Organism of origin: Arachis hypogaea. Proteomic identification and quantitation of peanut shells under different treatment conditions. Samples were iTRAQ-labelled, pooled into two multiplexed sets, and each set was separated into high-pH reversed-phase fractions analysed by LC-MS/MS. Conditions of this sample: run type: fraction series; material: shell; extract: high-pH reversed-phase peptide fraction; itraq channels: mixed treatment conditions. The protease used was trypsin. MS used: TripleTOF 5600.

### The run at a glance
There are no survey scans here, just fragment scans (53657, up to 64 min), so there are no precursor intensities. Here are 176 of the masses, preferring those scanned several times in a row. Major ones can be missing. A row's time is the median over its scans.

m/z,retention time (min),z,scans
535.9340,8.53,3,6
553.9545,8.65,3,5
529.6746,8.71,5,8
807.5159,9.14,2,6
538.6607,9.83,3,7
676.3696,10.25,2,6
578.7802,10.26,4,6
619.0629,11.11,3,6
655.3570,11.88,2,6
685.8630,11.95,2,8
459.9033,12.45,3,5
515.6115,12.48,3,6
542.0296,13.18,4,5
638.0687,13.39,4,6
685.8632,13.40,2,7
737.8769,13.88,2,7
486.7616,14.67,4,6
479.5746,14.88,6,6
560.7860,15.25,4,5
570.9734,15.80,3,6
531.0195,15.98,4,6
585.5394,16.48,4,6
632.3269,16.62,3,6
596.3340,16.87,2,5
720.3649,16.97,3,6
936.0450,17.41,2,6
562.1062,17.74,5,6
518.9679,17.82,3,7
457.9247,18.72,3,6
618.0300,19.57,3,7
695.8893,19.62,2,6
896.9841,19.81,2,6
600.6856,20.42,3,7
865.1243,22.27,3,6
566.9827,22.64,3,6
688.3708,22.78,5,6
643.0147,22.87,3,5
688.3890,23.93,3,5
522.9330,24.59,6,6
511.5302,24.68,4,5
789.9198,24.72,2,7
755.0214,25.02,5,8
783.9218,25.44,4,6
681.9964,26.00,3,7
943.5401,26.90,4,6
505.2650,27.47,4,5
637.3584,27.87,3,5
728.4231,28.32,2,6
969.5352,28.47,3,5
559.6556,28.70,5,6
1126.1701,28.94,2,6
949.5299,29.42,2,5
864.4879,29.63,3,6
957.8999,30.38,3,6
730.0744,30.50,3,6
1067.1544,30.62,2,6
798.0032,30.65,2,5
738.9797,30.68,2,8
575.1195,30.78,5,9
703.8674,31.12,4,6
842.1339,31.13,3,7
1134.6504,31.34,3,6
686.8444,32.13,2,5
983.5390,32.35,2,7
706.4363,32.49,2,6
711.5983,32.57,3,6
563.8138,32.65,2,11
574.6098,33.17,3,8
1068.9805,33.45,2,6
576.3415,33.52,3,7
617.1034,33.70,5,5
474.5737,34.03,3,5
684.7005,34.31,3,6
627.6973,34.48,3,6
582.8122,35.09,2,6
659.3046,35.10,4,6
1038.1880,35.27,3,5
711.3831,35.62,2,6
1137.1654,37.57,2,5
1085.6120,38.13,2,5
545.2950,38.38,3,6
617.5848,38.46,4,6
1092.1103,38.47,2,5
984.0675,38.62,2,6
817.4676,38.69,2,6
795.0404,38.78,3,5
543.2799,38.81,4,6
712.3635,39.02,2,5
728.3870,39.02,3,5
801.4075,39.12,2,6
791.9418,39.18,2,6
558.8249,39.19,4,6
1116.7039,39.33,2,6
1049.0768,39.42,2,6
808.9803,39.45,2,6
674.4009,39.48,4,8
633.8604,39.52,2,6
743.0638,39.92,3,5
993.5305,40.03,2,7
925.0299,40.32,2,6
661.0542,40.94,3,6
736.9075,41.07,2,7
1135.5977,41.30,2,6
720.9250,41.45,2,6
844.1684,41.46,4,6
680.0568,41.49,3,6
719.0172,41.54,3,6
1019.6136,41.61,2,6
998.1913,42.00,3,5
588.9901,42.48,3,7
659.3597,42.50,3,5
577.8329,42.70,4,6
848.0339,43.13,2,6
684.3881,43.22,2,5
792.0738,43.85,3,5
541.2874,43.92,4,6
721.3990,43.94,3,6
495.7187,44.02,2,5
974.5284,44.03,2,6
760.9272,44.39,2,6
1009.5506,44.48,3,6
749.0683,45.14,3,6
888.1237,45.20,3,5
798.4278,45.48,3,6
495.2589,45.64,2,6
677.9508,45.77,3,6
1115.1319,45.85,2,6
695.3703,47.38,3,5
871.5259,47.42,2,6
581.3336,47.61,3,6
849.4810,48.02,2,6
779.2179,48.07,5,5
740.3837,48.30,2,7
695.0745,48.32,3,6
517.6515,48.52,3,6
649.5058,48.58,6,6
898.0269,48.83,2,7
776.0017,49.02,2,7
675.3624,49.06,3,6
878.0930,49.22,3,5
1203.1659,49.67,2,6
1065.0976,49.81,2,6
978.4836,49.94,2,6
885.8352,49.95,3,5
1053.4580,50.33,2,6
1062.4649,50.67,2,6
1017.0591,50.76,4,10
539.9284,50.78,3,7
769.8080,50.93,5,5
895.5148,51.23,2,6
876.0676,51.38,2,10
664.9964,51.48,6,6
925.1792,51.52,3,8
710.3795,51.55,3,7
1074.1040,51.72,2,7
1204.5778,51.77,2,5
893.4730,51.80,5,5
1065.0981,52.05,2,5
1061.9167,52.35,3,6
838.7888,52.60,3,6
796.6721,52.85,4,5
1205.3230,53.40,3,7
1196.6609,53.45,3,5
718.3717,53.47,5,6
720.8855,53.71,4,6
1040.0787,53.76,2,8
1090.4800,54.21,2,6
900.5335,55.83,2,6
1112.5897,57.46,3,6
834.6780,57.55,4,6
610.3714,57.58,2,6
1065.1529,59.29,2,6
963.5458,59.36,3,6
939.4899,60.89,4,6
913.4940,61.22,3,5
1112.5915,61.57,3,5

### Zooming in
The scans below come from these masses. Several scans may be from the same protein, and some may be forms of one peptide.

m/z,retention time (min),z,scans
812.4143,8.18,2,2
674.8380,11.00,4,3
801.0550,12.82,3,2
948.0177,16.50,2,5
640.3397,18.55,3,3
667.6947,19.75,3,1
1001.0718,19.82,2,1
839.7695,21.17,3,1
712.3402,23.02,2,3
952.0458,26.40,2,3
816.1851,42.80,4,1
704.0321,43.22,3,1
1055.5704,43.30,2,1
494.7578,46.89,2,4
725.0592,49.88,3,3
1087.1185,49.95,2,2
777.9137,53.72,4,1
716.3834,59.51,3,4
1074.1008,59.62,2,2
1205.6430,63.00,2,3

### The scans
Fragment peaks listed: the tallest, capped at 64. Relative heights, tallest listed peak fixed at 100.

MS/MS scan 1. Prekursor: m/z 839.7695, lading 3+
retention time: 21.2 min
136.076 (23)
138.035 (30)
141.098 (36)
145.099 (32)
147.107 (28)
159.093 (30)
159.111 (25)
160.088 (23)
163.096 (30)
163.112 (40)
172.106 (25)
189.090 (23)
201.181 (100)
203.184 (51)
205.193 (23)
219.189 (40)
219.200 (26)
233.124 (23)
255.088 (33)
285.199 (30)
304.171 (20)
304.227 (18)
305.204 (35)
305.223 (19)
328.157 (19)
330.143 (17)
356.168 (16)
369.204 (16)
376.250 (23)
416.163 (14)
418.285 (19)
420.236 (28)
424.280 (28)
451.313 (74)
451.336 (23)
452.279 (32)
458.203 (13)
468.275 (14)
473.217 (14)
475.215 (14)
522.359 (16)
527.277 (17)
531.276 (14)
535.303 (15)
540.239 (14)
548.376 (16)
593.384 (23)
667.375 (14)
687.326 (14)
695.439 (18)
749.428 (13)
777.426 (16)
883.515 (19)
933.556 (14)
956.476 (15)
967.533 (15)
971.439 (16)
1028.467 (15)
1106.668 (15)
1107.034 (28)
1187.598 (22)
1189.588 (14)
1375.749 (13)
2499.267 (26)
Plausible peptides:
* (+304.21)-FGSWMGGDRDGNPNVTAK(+304.21): 0.90
Peak annotations: 451.313 = y1 | 452.279 = b1 | 159.093 = W immonium | 424.280 = a1 | 522.359 = y2 | 933.556 = y6 | 1375.749 = y10

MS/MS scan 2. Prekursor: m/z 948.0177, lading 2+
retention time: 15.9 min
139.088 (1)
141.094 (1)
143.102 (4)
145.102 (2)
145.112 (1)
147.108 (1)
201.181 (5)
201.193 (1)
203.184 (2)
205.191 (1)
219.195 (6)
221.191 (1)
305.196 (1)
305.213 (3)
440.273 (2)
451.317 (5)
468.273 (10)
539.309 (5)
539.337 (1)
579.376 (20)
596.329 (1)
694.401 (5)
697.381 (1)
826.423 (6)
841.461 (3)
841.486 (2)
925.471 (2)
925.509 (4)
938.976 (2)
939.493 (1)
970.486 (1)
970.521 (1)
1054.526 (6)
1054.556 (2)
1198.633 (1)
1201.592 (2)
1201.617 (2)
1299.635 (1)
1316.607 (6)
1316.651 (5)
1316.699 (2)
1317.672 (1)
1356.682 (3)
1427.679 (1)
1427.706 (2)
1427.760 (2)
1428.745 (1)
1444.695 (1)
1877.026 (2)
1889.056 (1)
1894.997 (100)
Plausible peptides:
* (+304.21)-YAGTEVEFNGAK(+304.21) isolated at M+1: 0.90
Peak annotations: 579.376 = y3 | 468.273 = b1 | 826.423 = b5 | 1054.526 = b7 | 539.309 = b2 | 451.317 = y1 | 925.509 = b6 | 305.213 = intact tag | 440.273 = a1 | 1201.592 = b8 | 697.381 = b4 | 596.329 = b3

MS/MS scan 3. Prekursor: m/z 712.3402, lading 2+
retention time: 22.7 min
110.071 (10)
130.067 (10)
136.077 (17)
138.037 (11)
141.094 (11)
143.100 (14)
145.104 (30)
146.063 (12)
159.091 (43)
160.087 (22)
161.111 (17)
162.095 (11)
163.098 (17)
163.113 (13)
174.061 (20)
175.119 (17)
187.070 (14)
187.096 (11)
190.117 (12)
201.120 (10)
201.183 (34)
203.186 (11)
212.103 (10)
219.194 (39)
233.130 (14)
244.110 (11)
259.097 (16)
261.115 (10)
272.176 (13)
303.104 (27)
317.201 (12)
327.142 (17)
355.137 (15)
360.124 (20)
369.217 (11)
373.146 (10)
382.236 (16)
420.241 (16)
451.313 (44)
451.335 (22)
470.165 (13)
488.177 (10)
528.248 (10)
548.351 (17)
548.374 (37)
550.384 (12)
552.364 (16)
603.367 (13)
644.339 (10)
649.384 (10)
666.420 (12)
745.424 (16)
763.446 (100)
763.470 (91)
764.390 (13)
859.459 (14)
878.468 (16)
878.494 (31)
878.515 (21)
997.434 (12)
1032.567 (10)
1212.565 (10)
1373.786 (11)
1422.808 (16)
Plausible peptides:
* (+42.01)-MEGWDPNTK(+304.21): 0.99
Peak annotations: 763.470 = y4 | 451.313 = y1 | 159.091 = W immonium | 878.494 = y5 | 303.104 = b2 | 360.124 = b3 | 174.061 = b1 | 552.364 = y2 | 382.236 = y4^2+ | 146.063 = a1 | 666.420 = y3 | 649.384 = y3-17 | 488.177 = internal-EGWD

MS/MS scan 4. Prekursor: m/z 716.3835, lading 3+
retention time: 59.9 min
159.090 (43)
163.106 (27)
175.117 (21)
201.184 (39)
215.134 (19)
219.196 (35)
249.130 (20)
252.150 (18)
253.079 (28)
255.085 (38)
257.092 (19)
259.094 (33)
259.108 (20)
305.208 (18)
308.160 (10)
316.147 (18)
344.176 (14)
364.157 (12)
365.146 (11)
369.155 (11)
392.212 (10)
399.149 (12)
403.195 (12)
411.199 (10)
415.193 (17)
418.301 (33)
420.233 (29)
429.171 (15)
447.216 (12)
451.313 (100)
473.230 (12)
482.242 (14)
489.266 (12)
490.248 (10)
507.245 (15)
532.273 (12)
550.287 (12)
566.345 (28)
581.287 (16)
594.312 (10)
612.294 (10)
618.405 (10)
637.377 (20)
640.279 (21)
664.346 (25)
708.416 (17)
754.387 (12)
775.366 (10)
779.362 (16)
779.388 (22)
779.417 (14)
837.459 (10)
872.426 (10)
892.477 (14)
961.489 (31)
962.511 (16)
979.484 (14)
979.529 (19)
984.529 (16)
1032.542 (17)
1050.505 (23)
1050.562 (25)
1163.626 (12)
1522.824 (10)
Plausible peptides:
* (+304.21)-IMDDISAIFEAADK(+304.21): 0.99
Peak annotations: 451.313 = y1 | 418.301 = b1 | 961.489 = b6-18 | 566.345 = y2 | 779.388 = b4 | 637.377 = y3 | 316.147 = internal-DIS | 1032.542 = b7-18 | 708.416 = y4 | 984.529 = y6 | 892.477 = b5 | 1163.626 = b8 | 837.459 = y5

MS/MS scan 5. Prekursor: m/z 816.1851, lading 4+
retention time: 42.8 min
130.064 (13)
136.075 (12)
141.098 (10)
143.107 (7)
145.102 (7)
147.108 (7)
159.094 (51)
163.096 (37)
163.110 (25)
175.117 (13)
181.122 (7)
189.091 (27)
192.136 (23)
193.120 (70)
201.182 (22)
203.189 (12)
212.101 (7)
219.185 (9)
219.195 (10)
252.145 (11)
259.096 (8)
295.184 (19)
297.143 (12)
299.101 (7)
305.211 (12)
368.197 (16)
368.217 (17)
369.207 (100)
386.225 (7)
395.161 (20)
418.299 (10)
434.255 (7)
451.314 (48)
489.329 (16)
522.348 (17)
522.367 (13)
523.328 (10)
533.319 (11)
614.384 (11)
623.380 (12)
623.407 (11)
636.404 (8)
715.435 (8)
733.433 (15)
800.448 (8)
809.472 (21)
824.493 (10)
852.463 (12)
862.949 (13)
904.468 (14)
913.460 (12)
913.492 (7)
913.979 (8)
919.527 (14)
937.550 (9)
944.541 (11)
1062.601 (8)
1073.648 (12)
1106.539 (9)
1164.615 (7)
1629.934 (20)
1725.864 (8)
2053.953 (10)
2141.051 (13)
Plausible peptides:
* (+304.21)-LAPEHPLPTAYDDTWEAIQWTAK(+304.21): 0.99
Peak annotations: 159.094 = W immonium | 451.314 = y1 | 809.472 = y4 | 522.348 = y2 | 489.329 = b2 | 904.468 = b14-18^2+ | 919.527 = y5-18 | 862.949 = b13^2+ | 2141.051 = b16 | 136.075 = Y immonium | 305.211 = intact tag | 913.460 = b14^2+ | 623.407 = y3 | 418.299 = b1 | 937.550 = y5 | 1106.539 = b17^2+ | 715.435 = b4

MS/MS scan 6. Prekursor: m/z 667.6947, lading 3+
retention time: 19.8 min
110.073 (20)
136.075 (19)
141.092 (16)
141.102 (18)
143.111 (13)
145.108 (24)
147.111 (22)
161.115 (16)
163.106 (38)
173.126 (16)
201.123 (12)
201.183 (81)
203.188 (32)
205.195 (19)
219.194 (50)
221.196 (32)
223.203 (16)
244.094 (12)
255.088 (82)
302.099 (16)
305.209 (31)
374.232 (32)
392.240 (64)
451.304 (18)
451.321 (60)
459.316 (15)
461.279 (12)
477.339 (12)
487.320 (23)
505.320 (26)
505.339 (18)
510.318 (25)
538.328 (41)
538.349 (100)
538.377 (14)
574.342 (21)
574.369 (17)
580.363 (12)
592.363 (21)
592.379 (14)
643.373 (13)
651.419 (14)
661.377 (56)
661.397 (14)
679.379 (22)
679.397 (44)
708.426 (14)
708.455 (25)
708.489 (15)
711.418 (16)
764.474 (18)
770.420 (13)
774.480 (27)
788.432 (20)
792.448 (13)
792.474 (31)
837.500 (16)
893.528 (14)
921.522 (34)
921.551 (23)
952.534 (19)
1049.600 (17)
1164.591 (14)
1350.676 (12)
Plausible peptides:
* (+304.21)-SLSSLEQDEGLSK(+304.21): 0.50
* (+304.21)-SISSLEQDEGLSK(+304.21): 0.50
These differ only by I and L, which have the same mass.
Peak annotations (first sequence): 538.349 = y2 | 392.240 = b1 | 451.321 = y1 | 661.377 = b4-18 | 679.397 = b4 | 921.522 = b6 | 792.474 = b5 | 774.480 = b5-18 | 505.320 = b2 | 708.455 = y4 | 487.320 = b2-18 | 592.363 = b3 | 574.342 = b3-18 | 952.534 = y6 | 837.500 = y5 | 302.099 = internal-DEG | 1164.591 = b8 | 893.528 = a6 | 1350.676 = b10 | 477.339 = a2

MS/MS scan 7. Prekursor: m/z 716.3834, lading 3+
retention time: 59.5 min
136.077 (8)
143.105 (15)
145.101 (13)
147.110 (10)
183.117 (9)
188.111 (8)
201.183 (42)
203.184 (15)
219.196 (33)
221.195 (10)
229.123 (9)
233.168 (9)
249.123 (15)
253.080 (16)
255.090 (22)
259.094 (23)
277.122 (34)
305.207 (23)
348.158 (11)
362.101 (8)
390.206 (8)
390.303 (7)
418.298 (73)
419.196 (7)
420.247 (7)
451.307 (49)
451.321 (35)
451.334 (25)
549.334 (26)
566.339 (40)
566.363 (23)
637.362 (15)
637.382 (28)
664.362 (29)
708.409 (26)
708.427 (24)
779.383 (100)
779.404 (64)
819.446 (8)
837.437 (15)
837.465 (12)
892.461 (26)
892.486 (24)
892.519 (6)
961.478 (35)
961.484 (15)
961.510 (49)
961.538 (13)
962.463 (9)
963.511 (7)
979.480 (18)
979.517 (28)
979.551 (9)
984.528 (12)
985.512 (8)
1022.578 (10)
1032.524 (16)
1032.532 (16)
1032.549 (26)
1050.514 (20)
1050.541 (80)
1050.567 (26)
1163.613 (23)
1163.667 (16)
The same precursor as scan 4 and at about the same time. Shared peaks include scan 4's b5, b8, y1, y2, y3, y4, y5 and y6.
Plausible peptides:
* (+304.21)-IMDDISAIFEAADK(+304.21): 0.99
Peak annotations: 779.383 = b4 | 1050.541 = b7 | 418.298 = b1 | 566.339 = y2 | 451.321 = y1 | 664.362 = b3 | 979.517 = b6 | 637.382 = y3 | 549.334 = b2 | 708.427 = y4 | 892.486 = b5 | 1163.613 = b8 | 1032.532 = b7-18 | 961.484 = b6-18 | 984.528 = y6 | 837.465 = y5 | 348.158 = internal-FEA | 819.446 = y5-18 | 362.101 = internal-MDD | 390.303 = a1

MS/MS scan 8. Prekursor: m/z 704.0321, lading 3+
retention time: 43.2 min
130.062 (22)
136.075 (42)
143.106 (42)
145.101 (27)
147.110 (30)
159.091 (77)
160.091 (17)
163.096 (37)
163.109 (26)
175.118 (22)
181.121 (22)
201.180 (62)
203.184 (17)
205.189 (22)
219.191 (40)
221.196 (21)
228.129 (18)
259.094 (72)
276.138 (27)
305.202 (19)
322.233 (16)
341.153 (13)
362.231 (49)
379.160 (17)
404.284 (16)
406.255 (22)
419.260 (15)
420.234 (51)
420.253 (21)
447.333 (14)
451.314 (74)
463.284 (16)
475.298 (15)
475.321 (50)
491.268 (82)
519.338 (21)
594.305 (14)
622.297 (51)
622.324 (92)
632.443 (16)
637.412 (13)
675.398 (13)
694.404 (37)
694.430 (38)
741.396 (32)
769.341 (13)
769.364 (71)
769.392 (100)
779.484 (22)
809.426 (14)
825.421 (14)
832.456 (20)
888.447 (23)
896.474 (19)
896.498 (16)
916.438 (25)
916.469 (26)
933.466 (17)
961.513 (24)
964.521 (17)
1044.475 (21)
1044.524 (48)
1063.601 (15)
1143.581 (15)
Plausible peptides:
* (+304.21)-DAMFFQVASDGWK(+304.21): 0.99
Peak annotations: 769.392 = b4 | 622.324 = b3 | 491.268 = b2 | 159.091 = W immonium | 451.314 = y1 | 420.234 = b1 | 1044.524 = b6 | 694.430 = y3 | 741.396 = a4 | 916.469 = b5 | 896.474 = y5 | 463.284 = a2 | 1143.581 = b7

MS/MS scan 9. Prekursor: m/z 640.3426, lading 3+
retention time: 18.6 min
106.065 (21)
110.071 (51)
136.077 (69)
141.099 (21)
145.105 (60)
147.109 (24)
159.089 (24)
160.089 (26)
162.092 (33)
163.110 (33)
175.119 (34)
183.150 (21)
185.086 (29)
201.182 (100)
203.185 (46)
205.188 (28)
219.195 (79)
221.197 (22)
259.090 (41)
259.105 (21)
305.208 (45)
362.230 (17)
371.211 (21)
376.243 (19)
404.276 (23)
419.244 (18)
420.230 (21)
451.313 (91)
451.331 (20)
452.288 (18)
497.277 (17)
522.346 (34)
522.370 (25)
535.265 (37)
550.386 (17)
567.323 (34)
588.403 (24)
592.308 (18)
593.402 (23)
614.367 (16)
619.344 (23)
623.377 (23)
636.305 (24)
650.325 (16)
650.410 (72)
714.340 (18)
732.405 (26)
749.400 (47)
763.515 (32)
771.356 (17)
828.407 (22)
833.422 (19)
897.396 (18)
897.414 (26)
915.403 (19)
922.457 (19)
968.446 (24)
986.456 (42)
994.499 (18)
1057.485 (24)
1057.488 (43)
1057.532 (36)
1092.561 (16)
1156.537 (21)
Plausible peptides:
* (+304.21)-FDM(+15.99)GGSAAVLGAAK(+304.21): 0.99
Peak annotations: 451.313 = y1 | 650.410 = y4 | 1057.488 = b8 | 986.456 = b7 | 522.346 = y2 | 897.414 = b6-18 | 968.446 = b7-18 | 593.402 = y3 | 1156.537 = b9 | 915.403 = b6 | 922.457 = b7-64 | 452.288 = b1 | 714.340 = b3 | 771.356 = b4 | 1092.561 = b9-64

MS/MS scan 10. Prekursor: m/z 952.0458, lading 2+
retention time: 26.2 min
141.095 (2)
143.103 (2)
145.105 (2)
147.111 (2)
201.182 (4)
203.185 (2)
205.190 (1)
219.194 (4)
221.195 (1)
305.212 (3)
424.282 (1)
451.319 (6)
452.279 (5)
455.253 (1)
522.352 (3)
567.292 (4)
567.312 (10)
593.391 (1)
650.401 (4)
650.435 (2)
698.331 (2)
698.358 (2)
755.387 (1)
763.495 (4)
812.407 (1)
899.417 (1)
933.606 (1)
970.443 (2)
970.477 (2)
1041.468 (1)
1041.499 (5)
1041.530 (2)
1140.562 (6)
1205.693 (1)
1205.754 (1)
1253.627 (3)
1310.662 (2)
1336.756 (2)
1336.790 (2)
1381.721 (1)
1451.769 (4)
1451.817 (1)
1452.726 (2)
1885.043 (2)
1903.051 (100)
Compared with scan 9, this peptide measures about 15.93 Da lighter. Shared peaks include scan 9's b1, y1, y2, y3 and y4.
Plausible peptides:
* (+304.21)-FDMGGSAAVLGAAK(+304.21): 0.99
Peak annotations: 1903.051 = p | 567.312 = b2 | 1140.562 = b9 | 451.319 = y1 | 1041.499 = b8 | 452.279 = b1 | 650.401 = y4 | 763.495 = y5 | 1451.769 = y13 | 522.352 = y2 | 1253.627 = b10 | 305.212 = intact tag | 1452.726 = b13 | 1336.756 = y12 | 970.477 = b7 | 698.358 = b3 | 1310.662 = b11 | 812.407 = b5 | 424.282 = a1 | 593.391 = y3 | 1205.693 = y11 | 899.417 = b6 | 933.606 = y7 | 1381.721 = b12

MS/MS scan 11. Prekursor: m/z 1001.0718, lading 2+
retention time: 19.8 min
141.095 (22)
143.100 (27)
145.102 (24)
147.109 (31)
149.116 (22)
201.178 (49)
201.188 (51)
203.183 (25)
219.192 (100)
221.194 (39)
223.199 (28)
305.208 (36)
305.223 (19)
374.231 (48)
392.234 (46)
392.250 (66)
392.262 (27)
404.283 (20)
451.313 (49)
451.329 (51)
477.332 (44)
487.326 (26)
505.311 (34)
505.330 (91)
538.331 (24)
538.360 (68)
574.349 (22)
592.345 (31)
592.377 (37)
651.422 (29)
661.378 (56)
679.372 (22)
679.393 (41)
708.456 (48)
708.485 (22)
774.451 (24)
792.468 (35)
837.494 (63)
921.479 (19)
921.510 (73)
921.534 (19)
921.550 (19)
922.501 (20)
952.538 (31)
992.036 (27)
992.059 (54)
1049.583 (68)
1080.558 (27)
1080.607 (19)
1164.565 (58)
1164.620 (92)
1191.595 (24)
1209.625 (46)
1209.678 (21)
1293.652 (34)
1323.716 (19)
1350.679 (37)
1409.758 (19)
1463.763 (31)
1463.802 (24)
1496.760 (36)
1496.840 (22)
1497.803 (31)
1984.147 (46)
Plausible peptides:
* (+304.21)-SLSSLEQDEGLSK(+304.21): 0.50
* (+304.21)-SISSLEQDEGLSK(+304.21): 0.50
These differ only by I and L, which have the same mass.
Peak annotations (first sequence): 1164.620 = b8 | 505.330 = b2 | 921.510 = b6 | 538.360 = y2 | 1049.583 = b7 | 392.250 = b1 | 837.494 = y5 | 661.378 = b4-18 | 451.313 = y1 | 708.456 = y4 | 1209.625 = y8 | 477.332 = a2 | 679.393 = b4 | 1350.679 = b10 | 1496.760 = y11 | 792.468 = b5 | 1293.652 = b9 | 952.538 = y6 | 1463.763 = b11 | 651.422 = y3 | 992.036 = p-18^2+ | 487.326 = b2-18 | 774.451 = b5-18 | 1191.595 = y8-18 | 574.349 = b3-18 | 1409.758 = y10

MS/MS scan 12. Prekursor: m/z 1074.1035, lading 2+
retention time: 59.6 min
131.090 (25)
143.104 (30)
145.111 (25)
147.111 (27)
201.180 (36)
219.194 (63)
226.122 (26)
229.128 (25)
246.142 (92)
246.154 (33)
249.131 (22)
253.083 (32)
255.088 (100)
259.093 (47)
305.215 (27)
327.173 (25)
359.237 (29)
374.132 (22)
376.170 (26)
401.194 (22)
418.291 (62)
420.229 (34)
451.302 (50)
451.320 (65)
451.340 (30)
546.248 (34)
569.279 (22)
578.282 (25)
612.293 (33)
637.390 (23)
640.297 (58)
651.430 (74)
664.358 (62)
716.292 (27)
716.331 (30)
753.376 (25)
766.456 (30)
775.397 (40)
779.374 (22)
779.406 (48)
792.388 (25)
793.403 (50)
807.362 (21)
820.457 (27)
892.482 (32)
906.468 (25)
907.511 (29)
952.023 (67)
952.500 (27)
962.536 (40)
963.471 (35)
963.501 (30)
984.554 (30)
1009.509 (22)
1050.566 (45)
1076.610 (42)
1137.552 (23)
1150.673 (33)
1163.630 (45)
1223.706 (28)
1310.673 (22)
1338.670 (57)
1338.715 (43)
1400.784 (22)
Same neutral mass as scan 4, in a different charge state and at about the same time. Recurring here: scan 4's b1, b4, b5, b8, y1 and y3.
Plausible peptides:
* (+304.21)-IMDDISAIFEAADK(+304.21): 0.99
Peak annotations: 451.320 = y1 | 418.291 = b1 | 664.358 = b3 | 779.406 = b4 | 1163.630 = b8 | 892.482 = b5 | 305.215 = intact tag | 637.390 = y3 | 1310.673 = b9

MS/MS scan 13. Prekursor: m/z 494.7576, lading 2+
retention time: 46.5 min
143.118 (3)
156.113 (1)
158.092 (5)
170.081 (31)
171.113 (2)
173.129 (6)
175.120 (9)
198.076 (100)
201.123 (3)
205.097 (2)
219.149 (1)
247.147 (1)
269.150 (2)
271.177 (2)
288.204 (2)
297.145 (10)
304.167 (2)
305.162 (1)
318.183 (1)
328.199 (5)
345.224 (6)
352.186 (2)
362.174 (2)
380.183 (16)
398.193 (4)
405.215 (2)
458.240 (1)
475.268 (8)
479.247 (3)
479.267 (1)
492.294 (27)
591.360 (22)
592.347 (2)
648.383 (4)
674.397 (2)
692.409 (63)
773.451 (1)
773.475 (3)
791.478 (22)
Plausible peptides: unidentified

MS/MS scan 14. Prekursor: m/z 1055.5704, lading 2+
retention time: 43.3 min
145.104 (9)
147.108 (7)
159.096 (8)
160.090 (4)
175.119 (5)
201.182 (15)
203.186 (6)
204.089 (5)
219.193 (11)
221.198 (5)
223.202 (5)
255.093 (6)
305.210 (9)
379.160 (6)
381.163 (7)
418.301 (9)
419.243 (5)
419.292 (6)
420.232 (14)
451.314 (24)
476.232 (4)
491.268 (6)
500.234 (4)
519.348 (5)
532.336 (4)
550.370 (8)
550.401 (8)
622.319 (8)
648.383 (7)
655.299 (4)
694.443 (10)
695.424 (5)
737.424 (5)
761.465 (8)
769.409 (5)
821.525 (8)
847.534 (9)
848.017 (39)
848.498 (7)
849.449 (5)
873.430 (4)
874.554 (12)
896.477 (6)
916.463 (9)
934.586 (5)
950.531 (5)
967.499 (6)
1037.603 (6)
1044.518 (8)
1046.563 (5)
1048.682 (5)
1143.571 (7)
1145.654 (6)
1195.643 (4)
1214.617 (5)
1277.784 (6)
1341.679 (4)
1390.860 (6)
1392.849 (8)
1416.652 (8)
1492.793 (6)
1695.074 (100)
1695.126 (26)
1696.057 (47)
The same neutral mass as scan 8, at another charge and at about the same time. The peaks in common include scan 8's b1, b2, b3, b5, b6, b7, y1 and y5.
Plausible peptides:
* (+304.21)-DAMFFQVASDGWK(+304.21): 0.99
Peak annotations: 451.314 = y1 | 420.232 = b1 | 305.210 = intact tag | 916.463 = b5 | 622.319 = b3 | 1416.652 = b10 | 1044.518 = b6 | 1143.571 = b7 | 491.268 = b2 | 967.499 = y6 | 896.477 = y5 | 1046.563 = p-18^2+ | 1214.617 = b8 | 1341.679 = y9

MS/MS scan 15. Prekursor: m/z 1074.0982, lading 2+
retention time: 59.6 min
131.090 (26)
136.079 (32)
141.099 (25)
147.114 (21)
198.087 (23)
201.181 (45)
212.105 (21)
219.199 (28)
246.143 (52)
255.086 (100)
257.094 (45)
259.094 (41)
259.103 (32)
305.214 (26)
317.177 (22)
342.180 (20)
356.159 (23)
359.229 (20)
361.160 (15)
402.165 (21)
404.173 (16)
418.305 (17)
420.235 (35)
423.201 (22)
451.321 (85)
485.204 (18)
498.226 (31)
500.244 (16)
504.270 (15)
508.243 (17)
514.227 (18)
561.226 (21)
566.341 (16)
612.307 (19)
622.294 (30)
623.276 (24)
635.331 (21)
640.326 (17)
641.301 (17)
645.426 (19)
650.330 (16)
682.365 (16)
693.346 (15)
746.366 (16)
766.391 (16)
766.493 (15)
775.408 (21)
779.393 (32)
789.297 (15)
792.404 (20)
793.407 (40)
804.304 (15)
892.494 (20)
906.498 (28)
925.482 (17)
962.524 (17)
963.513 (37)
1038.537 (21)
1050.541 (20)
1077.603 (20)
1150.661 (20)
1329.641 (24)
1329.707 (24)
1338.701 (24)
Same neutral mass as scan 4, at another charge and at about the same time. Shared peaks include that scan's b1, b4, y1 and y2.
Plausible peptides:
* (+304.21)-IMDDISAIFEAADK(+304.21): 0.90
Peak annotations: 451.321 = y1 | 779.393 = b4 | 305.214 = intact tag | 1150.661 = y8-18 | 1050.541 = b7 | 418.305 = b1 | 566.341 = y2

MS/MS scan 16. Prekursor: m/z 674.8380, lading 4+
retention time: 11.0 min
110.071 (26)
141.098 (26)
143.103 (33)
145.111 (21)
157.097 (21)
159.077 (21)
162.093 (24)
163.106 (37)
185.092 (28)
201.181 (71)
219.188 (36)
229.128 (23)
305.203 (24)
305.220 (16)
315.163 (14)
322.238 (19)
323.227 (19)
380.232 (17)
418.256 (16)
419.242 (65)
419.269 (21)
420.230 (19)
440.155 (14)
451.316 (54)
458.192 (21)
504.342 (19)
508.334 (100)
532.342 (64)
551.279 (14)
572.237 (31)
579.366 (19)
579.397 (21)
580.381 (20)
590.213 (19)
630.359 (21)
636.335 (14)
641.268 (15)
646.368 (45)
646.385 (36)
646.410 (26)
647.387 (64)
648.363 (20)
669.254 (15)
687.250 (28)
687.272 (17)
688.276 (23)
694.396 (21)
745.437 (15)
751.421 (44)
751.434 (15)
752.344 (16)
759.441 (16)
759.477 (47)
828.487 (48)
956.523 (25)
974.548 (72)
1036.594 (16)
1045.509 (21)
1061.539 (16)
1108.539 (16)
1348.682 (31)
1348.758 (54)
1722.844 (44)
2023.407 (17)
Plausible peptides:
* (+304.21)-NLNISQPSGSQDDPSTGN(+0.98)AGK(+304.21): 0.90
Peak annotations: 508.334 = y2 | 974.548 = b6 | 532.342 = b2 | 451.316 = y1 | 828.487 = b5-18 | 759.477 = b4 | 751.421 = y5 | 646.385 = b3 | 1348.682 = p^2+ | 956.523 = b6-18 | 694.396 = y4 | 504.342 = a2 | 579.366 = y3 | 315.163 = internal-NIS

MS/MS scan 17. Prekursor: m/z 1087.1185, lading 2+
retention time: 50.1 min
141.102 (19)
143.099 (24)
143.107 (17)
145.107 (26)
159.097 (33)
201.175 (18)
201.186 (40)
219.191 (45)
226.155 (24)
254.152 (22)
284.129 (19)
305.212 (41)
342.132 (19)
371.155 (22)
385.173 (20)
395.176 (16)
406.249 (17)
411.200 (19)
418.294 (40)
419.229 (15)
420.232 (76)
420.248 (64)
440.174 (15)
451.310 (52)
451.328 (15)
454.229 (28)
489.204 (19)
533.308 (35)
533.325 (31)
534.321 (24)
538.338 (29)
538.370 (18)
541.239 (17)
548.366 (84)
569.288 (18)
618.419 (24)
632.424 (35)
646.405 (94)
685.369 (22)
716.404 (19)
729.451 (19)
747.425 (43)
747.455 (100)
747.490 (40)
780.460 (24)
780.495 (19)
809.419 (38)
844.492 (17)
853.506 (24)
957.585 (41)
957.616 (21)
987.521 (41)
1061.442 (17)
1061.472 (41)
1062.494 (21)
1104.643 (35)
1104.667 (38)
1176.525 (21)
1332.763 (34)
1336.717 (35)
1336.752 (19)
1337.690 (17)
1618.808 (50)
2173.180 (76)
Plausible peptides:
* (+304.21)-DLLPEDFWFSAPK(+304.21): 0.99
Peak annotations: 646.405 = b3 | 548.366 = y2 | 420.232 = b1 | 451.310 = y1 | 987.521 = b6 | 305.212 = intact tag | 533.325 = b2 | 618.419 = a3 | 853.506 = y5

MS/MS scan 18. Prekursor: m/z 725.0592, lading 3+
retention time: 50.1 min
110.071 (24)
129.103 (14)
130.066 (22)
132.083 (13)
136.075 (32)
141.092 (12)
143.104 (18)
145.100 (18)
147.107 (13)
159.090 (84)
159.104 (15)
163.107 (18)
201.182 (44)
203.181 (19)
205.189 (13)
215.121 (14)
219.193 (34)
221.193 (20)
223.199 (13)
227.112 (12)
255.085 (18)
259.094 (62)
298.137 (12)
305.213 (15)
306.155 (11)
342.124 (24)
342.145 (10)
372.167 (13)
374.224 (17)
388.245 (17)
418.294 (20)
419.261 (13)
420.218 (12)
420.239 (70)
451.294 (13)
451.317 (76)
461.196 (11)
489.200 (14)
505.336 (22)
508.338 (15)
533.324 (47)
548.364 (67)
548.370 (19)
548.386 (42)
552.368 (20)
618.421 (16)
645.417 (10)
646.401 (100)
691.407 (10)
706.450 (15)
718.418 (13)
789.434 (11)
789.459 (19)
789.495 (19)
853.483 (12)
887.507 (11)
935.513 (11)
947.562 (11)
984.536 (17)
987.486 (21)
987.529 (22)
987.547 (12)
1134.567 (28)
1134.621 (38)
Same neutral mass as scan 17, at another charge and at about the same time. The peaks in common include that scan's b1, b2, b3, b6, y1 and y2.
Plausible peptides:
* (+304.21)-DLLPEDFWFSAPK(+304.21): 0.99
Peak annotations: 646.401 = b3 | 159.090 = W immonium | 451.317 = y1 | 420.239 = b1 | 533.324 = b2 | 987.529 = b6 | 548.370 = y2 | 305.213 = intact tag | 489.200 = internal-PEDF

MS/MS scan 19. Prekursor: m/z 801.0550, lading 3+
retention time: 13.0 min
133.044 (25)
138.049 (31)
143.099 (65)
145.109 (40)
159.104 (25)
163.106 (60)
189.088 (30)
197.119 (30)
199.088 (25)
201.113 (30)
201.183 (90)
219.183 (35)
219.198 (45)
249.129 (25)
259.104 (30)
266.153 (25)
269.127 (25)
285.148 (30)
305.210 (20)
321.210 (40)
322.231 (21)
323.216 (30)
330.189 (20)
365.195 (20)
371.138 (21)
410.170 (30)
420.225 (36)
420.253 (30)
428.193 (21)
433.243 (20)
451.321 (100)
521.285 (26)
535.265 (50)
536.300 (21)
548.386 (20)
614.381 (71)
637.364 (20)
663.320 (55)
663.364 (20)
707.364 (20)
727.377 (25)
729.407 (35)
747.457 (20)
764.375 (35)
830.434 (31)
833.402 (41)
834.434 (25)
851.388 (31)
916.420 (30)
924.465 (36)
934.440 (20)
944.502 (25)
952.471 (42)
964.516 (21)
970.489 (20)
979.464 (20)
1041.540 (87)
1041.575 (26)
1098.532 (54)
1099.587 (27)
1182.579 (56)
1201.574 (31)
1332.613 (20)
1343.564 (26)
Plausible peptides:
* (+304.21)-DDQTSTFTC(+57.02)PGGTN(+0.98)YK(+304.21): 0.99
Peak annotations: 451.321 = y1 | 1041.540 = y7 | 614.381 = y2 | 1182.579 = b8-18 | 663.320 = b3 | 535.265 = b2 | 952.471 = b6 | 833.402 = b5-18 | 764.375 = b4 | 729.407 = y3 | 851.388 = b5 | 1201.574 = y8 | 521.285 = y7^2+ | 1343.564 = b9-17 | 133.044 = C(cam) immonium | 944.502 = y6 | 934.440 = b6-18 | 305.210 = intact tag

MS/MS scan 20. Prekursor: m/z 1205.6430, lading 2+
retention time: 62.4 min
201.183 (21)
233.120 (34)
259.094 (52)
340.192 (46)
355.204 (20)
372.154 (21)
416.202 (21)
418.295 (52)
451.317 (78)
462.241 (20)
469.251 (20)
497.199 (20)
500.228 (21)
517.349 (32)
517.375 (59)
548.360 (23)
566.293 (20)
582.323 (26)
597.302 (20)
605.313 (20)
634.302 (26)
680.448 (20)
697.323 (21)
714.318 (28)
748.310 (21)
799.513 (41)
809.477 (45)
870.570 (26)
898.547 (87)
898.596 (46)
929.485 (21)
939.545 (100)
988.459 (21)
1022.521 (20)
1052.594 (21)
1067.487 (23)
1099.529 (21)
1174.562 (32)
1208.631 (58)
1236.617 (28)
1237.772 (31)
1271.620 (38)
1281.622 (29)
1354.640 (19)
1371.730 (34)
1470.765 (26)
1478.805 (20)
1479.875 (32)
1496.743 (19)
Plausible peptides: unidentified

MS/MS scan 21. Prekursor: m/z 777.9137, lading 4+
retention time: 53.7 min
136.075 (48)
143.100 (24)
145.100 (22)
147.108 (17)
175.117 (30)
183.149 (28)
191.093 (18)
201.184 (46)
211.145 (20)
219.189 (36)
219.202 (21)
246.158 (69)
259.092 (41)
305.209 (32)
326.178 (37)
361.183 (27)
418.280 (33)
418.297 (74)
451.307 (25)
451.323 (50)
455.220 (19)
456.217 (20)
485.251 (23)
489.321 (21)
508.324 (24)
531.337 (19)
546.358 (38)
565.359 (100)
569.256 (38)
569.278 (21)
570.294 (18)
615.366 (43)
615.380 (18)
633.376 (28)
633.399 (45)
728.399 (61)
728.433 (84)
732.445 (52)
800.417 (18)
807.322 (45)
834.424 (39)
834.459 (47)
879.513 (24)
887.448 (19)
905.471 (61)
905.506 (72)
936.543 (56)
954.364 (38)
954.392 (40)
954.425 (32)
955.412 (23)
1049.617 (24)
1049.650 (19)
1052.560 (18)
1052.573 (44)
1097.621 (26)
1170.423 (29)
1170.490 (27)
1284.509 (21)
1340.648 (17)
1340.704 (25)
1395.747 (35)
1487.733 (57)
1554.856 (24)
Plausible peptides:
* (+304.21)-IASEEAFSSNFLIPLDENVYGGK(+304.21): 0.90
Peak annotations: 565.359 = y3 | 728.433 = y4 | 418.297 = b1 | 246.158 = y2-17^2+ | 905.471 = b6 | 1487.733 = b11 | 451.323 = y1 | 136.075 = Y immonium | 834.459 = b5 | 1052.573 = y7-18 | 569.256 = internal-PLDEN | 1395.747 = y10 | 1052.560 = b7 | 1340.648 = b10

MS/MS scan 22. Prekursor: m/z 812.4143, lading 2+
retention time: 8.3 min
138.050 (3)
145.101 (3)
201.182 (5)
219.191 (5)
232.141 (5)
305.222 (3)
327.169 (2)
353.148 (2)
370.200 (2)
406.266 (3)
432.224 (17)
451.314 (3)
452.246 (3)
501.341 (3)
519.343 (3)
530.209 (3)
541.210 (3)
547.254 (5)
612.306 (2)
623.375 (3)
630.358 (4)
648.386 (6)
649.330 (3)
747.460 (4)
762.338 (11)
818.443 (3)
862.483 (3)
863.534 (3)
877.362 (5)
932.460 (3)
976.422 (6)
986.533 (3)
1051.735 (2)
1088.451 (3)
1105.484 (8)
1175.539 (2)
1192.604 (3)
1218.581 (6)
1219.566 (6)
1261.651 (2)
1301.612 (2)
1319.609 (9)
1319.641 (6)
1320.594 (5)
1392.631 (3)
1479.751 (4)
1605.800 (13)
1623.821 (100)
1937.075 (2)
Plausible peptides:
* (+304.21)-TIEVN(+0.98)NTDAEGR: 0.99
Peak annotations: 1623.821 = p | 432.224 = y4 | 762.338 = y7 | 1105.484 = y10 | 1218.581 = y11 | 648.386 = b3 | 976.422 = y9 | 877.362 = y8 | 232.141 = y2 | 547.254 = y5 | 747.460 = b4 | 862.483 = b5 | 1192.604 = b8 | 406.266 = b1 | 519.343 = b2 | 1088.451 = y10-17 | 501.341 = b2-18

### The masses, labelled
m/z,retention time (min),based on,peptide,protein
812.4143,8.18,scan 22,(+304.21)-TIEVN(+0.98)NTDAEGR,Cytosol aminopeptidase domain-containing protein (A0A445EN18)
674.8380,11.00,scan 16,(+304.21)-NLNISQPSGSQDDPSTGN(+0.98)AGK(+304.21),Uncharacterized protein (A0A445BF05)
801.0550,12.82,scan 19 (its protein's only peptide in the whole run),(+304.21)-DDQTSTFTC(+57.02)PGGTN(+0.98)YK(+304.21),Thaumatin-like protein (A0A445EIQ1) (rests on one peptide)
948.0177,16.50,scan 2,(+304.21)-YAGTEVEFNGAK(+304.21) isolated at M+1,"20 kDa chaperonin, chloroplastic (A0A445DND4)"
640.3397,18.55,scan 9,(+304.21)-FDM(+15.99)GGSAAVLGAAK(+304.21),Cytosol aminopeptidase domain-containing protein (A0A445EN18)
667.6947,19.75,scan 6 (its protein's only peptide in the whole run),(+304.21)-SLSSLEQDEGLSK(+304.21) (I or L uncertain),DUF1990 domain-containing protein (A0A445AAX7) (rests on one peptide)
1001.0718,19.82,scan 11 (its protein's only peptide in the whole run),(+304.21)-SLSSLEQDEGLSK(+304.21) (I or L uncertain),DUF1990 domain-containing protein (A0A445AAX7) (rests on one peptide)
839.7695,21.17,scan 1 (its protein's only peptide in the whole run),(+304.21)-FGSWMGGDRDGNPNVTAK(+304.21),phosphoenolpyruvate carboxylase (A0A445BCL2) (rests on one peptide)
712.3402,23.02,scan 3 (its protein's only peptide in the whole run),(+42.01)-MEGWDPNTK(+304.21),Ubiquitin-fold modifier-conjugating enzyme 1 (A0A445C905) (rests on one peptide)
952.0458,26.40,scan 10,(+304.21)-FDMGGSAAVLGAAK(+304.21),Cytosol aminopeptidase domain-containing protein (A0A445EN18)
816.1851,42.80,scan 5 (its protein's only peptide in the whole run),(+304.21)-LAPEHPLPTAYDDTWEAIQWTAK(+304.21),Alpha/beta hydrolase fold-3 domain-containing protein (A0A445B746) (rests on one peptide)
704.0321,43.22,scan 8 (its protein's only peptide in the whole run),(+304.21)-DAMFFQVASDGWK(+304.21),DUF7963 domain-containing protein (A0A444YY68) (rests on one peptide)
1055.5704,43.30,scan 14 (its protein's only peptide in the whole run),(+304.21)-DAMFFQVASDGWK(+304.21),DUF7963 domain-containing protein (A0A444YY68) (rests on one peptide)
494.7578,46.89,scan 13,unknown,-
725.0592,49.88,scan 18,(+304.21)-DLLPEDFWFSAPK(+304.21),Uncharacterized protein (A0A445BF05)
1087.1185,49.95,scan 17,(+304.21)-DLLPEDFWFSAPK(+304.21),Uncharacterized protein (A0A445BF05)
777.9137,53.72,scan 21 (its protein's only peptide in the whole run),(+304.21)-IASEEAFSSNFLIPLDENVYGGK(+304.21),Ubiquitin-like 1-activating enzyme E1A (A0A444YJV0) (rests on one peptide)
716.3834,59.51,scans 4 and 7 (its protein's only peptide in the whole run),(+304.21)-IMDDISAIFEAADK(+304.21),NADH:ubiquinone reductase (non-electrogenic) (A0A444Y6G6) (rests on one peptide)
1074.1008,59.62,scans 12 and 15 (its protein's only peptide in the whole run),(+304.21)-IMDDISAIFEAADK(+304.21),NADH:ubiquinone reductase (non-electrogenic) (A0A444Y6G6) (rests on one peptide)
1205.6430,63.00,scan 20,unknown,-

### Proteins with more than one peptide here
- Scans 9, 10 and 22: 2 peptides of Cytosol aminopeptidase domain-containing protein (Ahy_A01g001368, A0A445EN18). These scans cover residues 367-380 and 421-432 of its 576 residues.
- Scans 16, 17 and 18: 2 peptides of Uncharacterized protein (Ahy_A09g042160, A0A445BF05). These scans cover residues 61-81 and 417-429 of its 660 residues.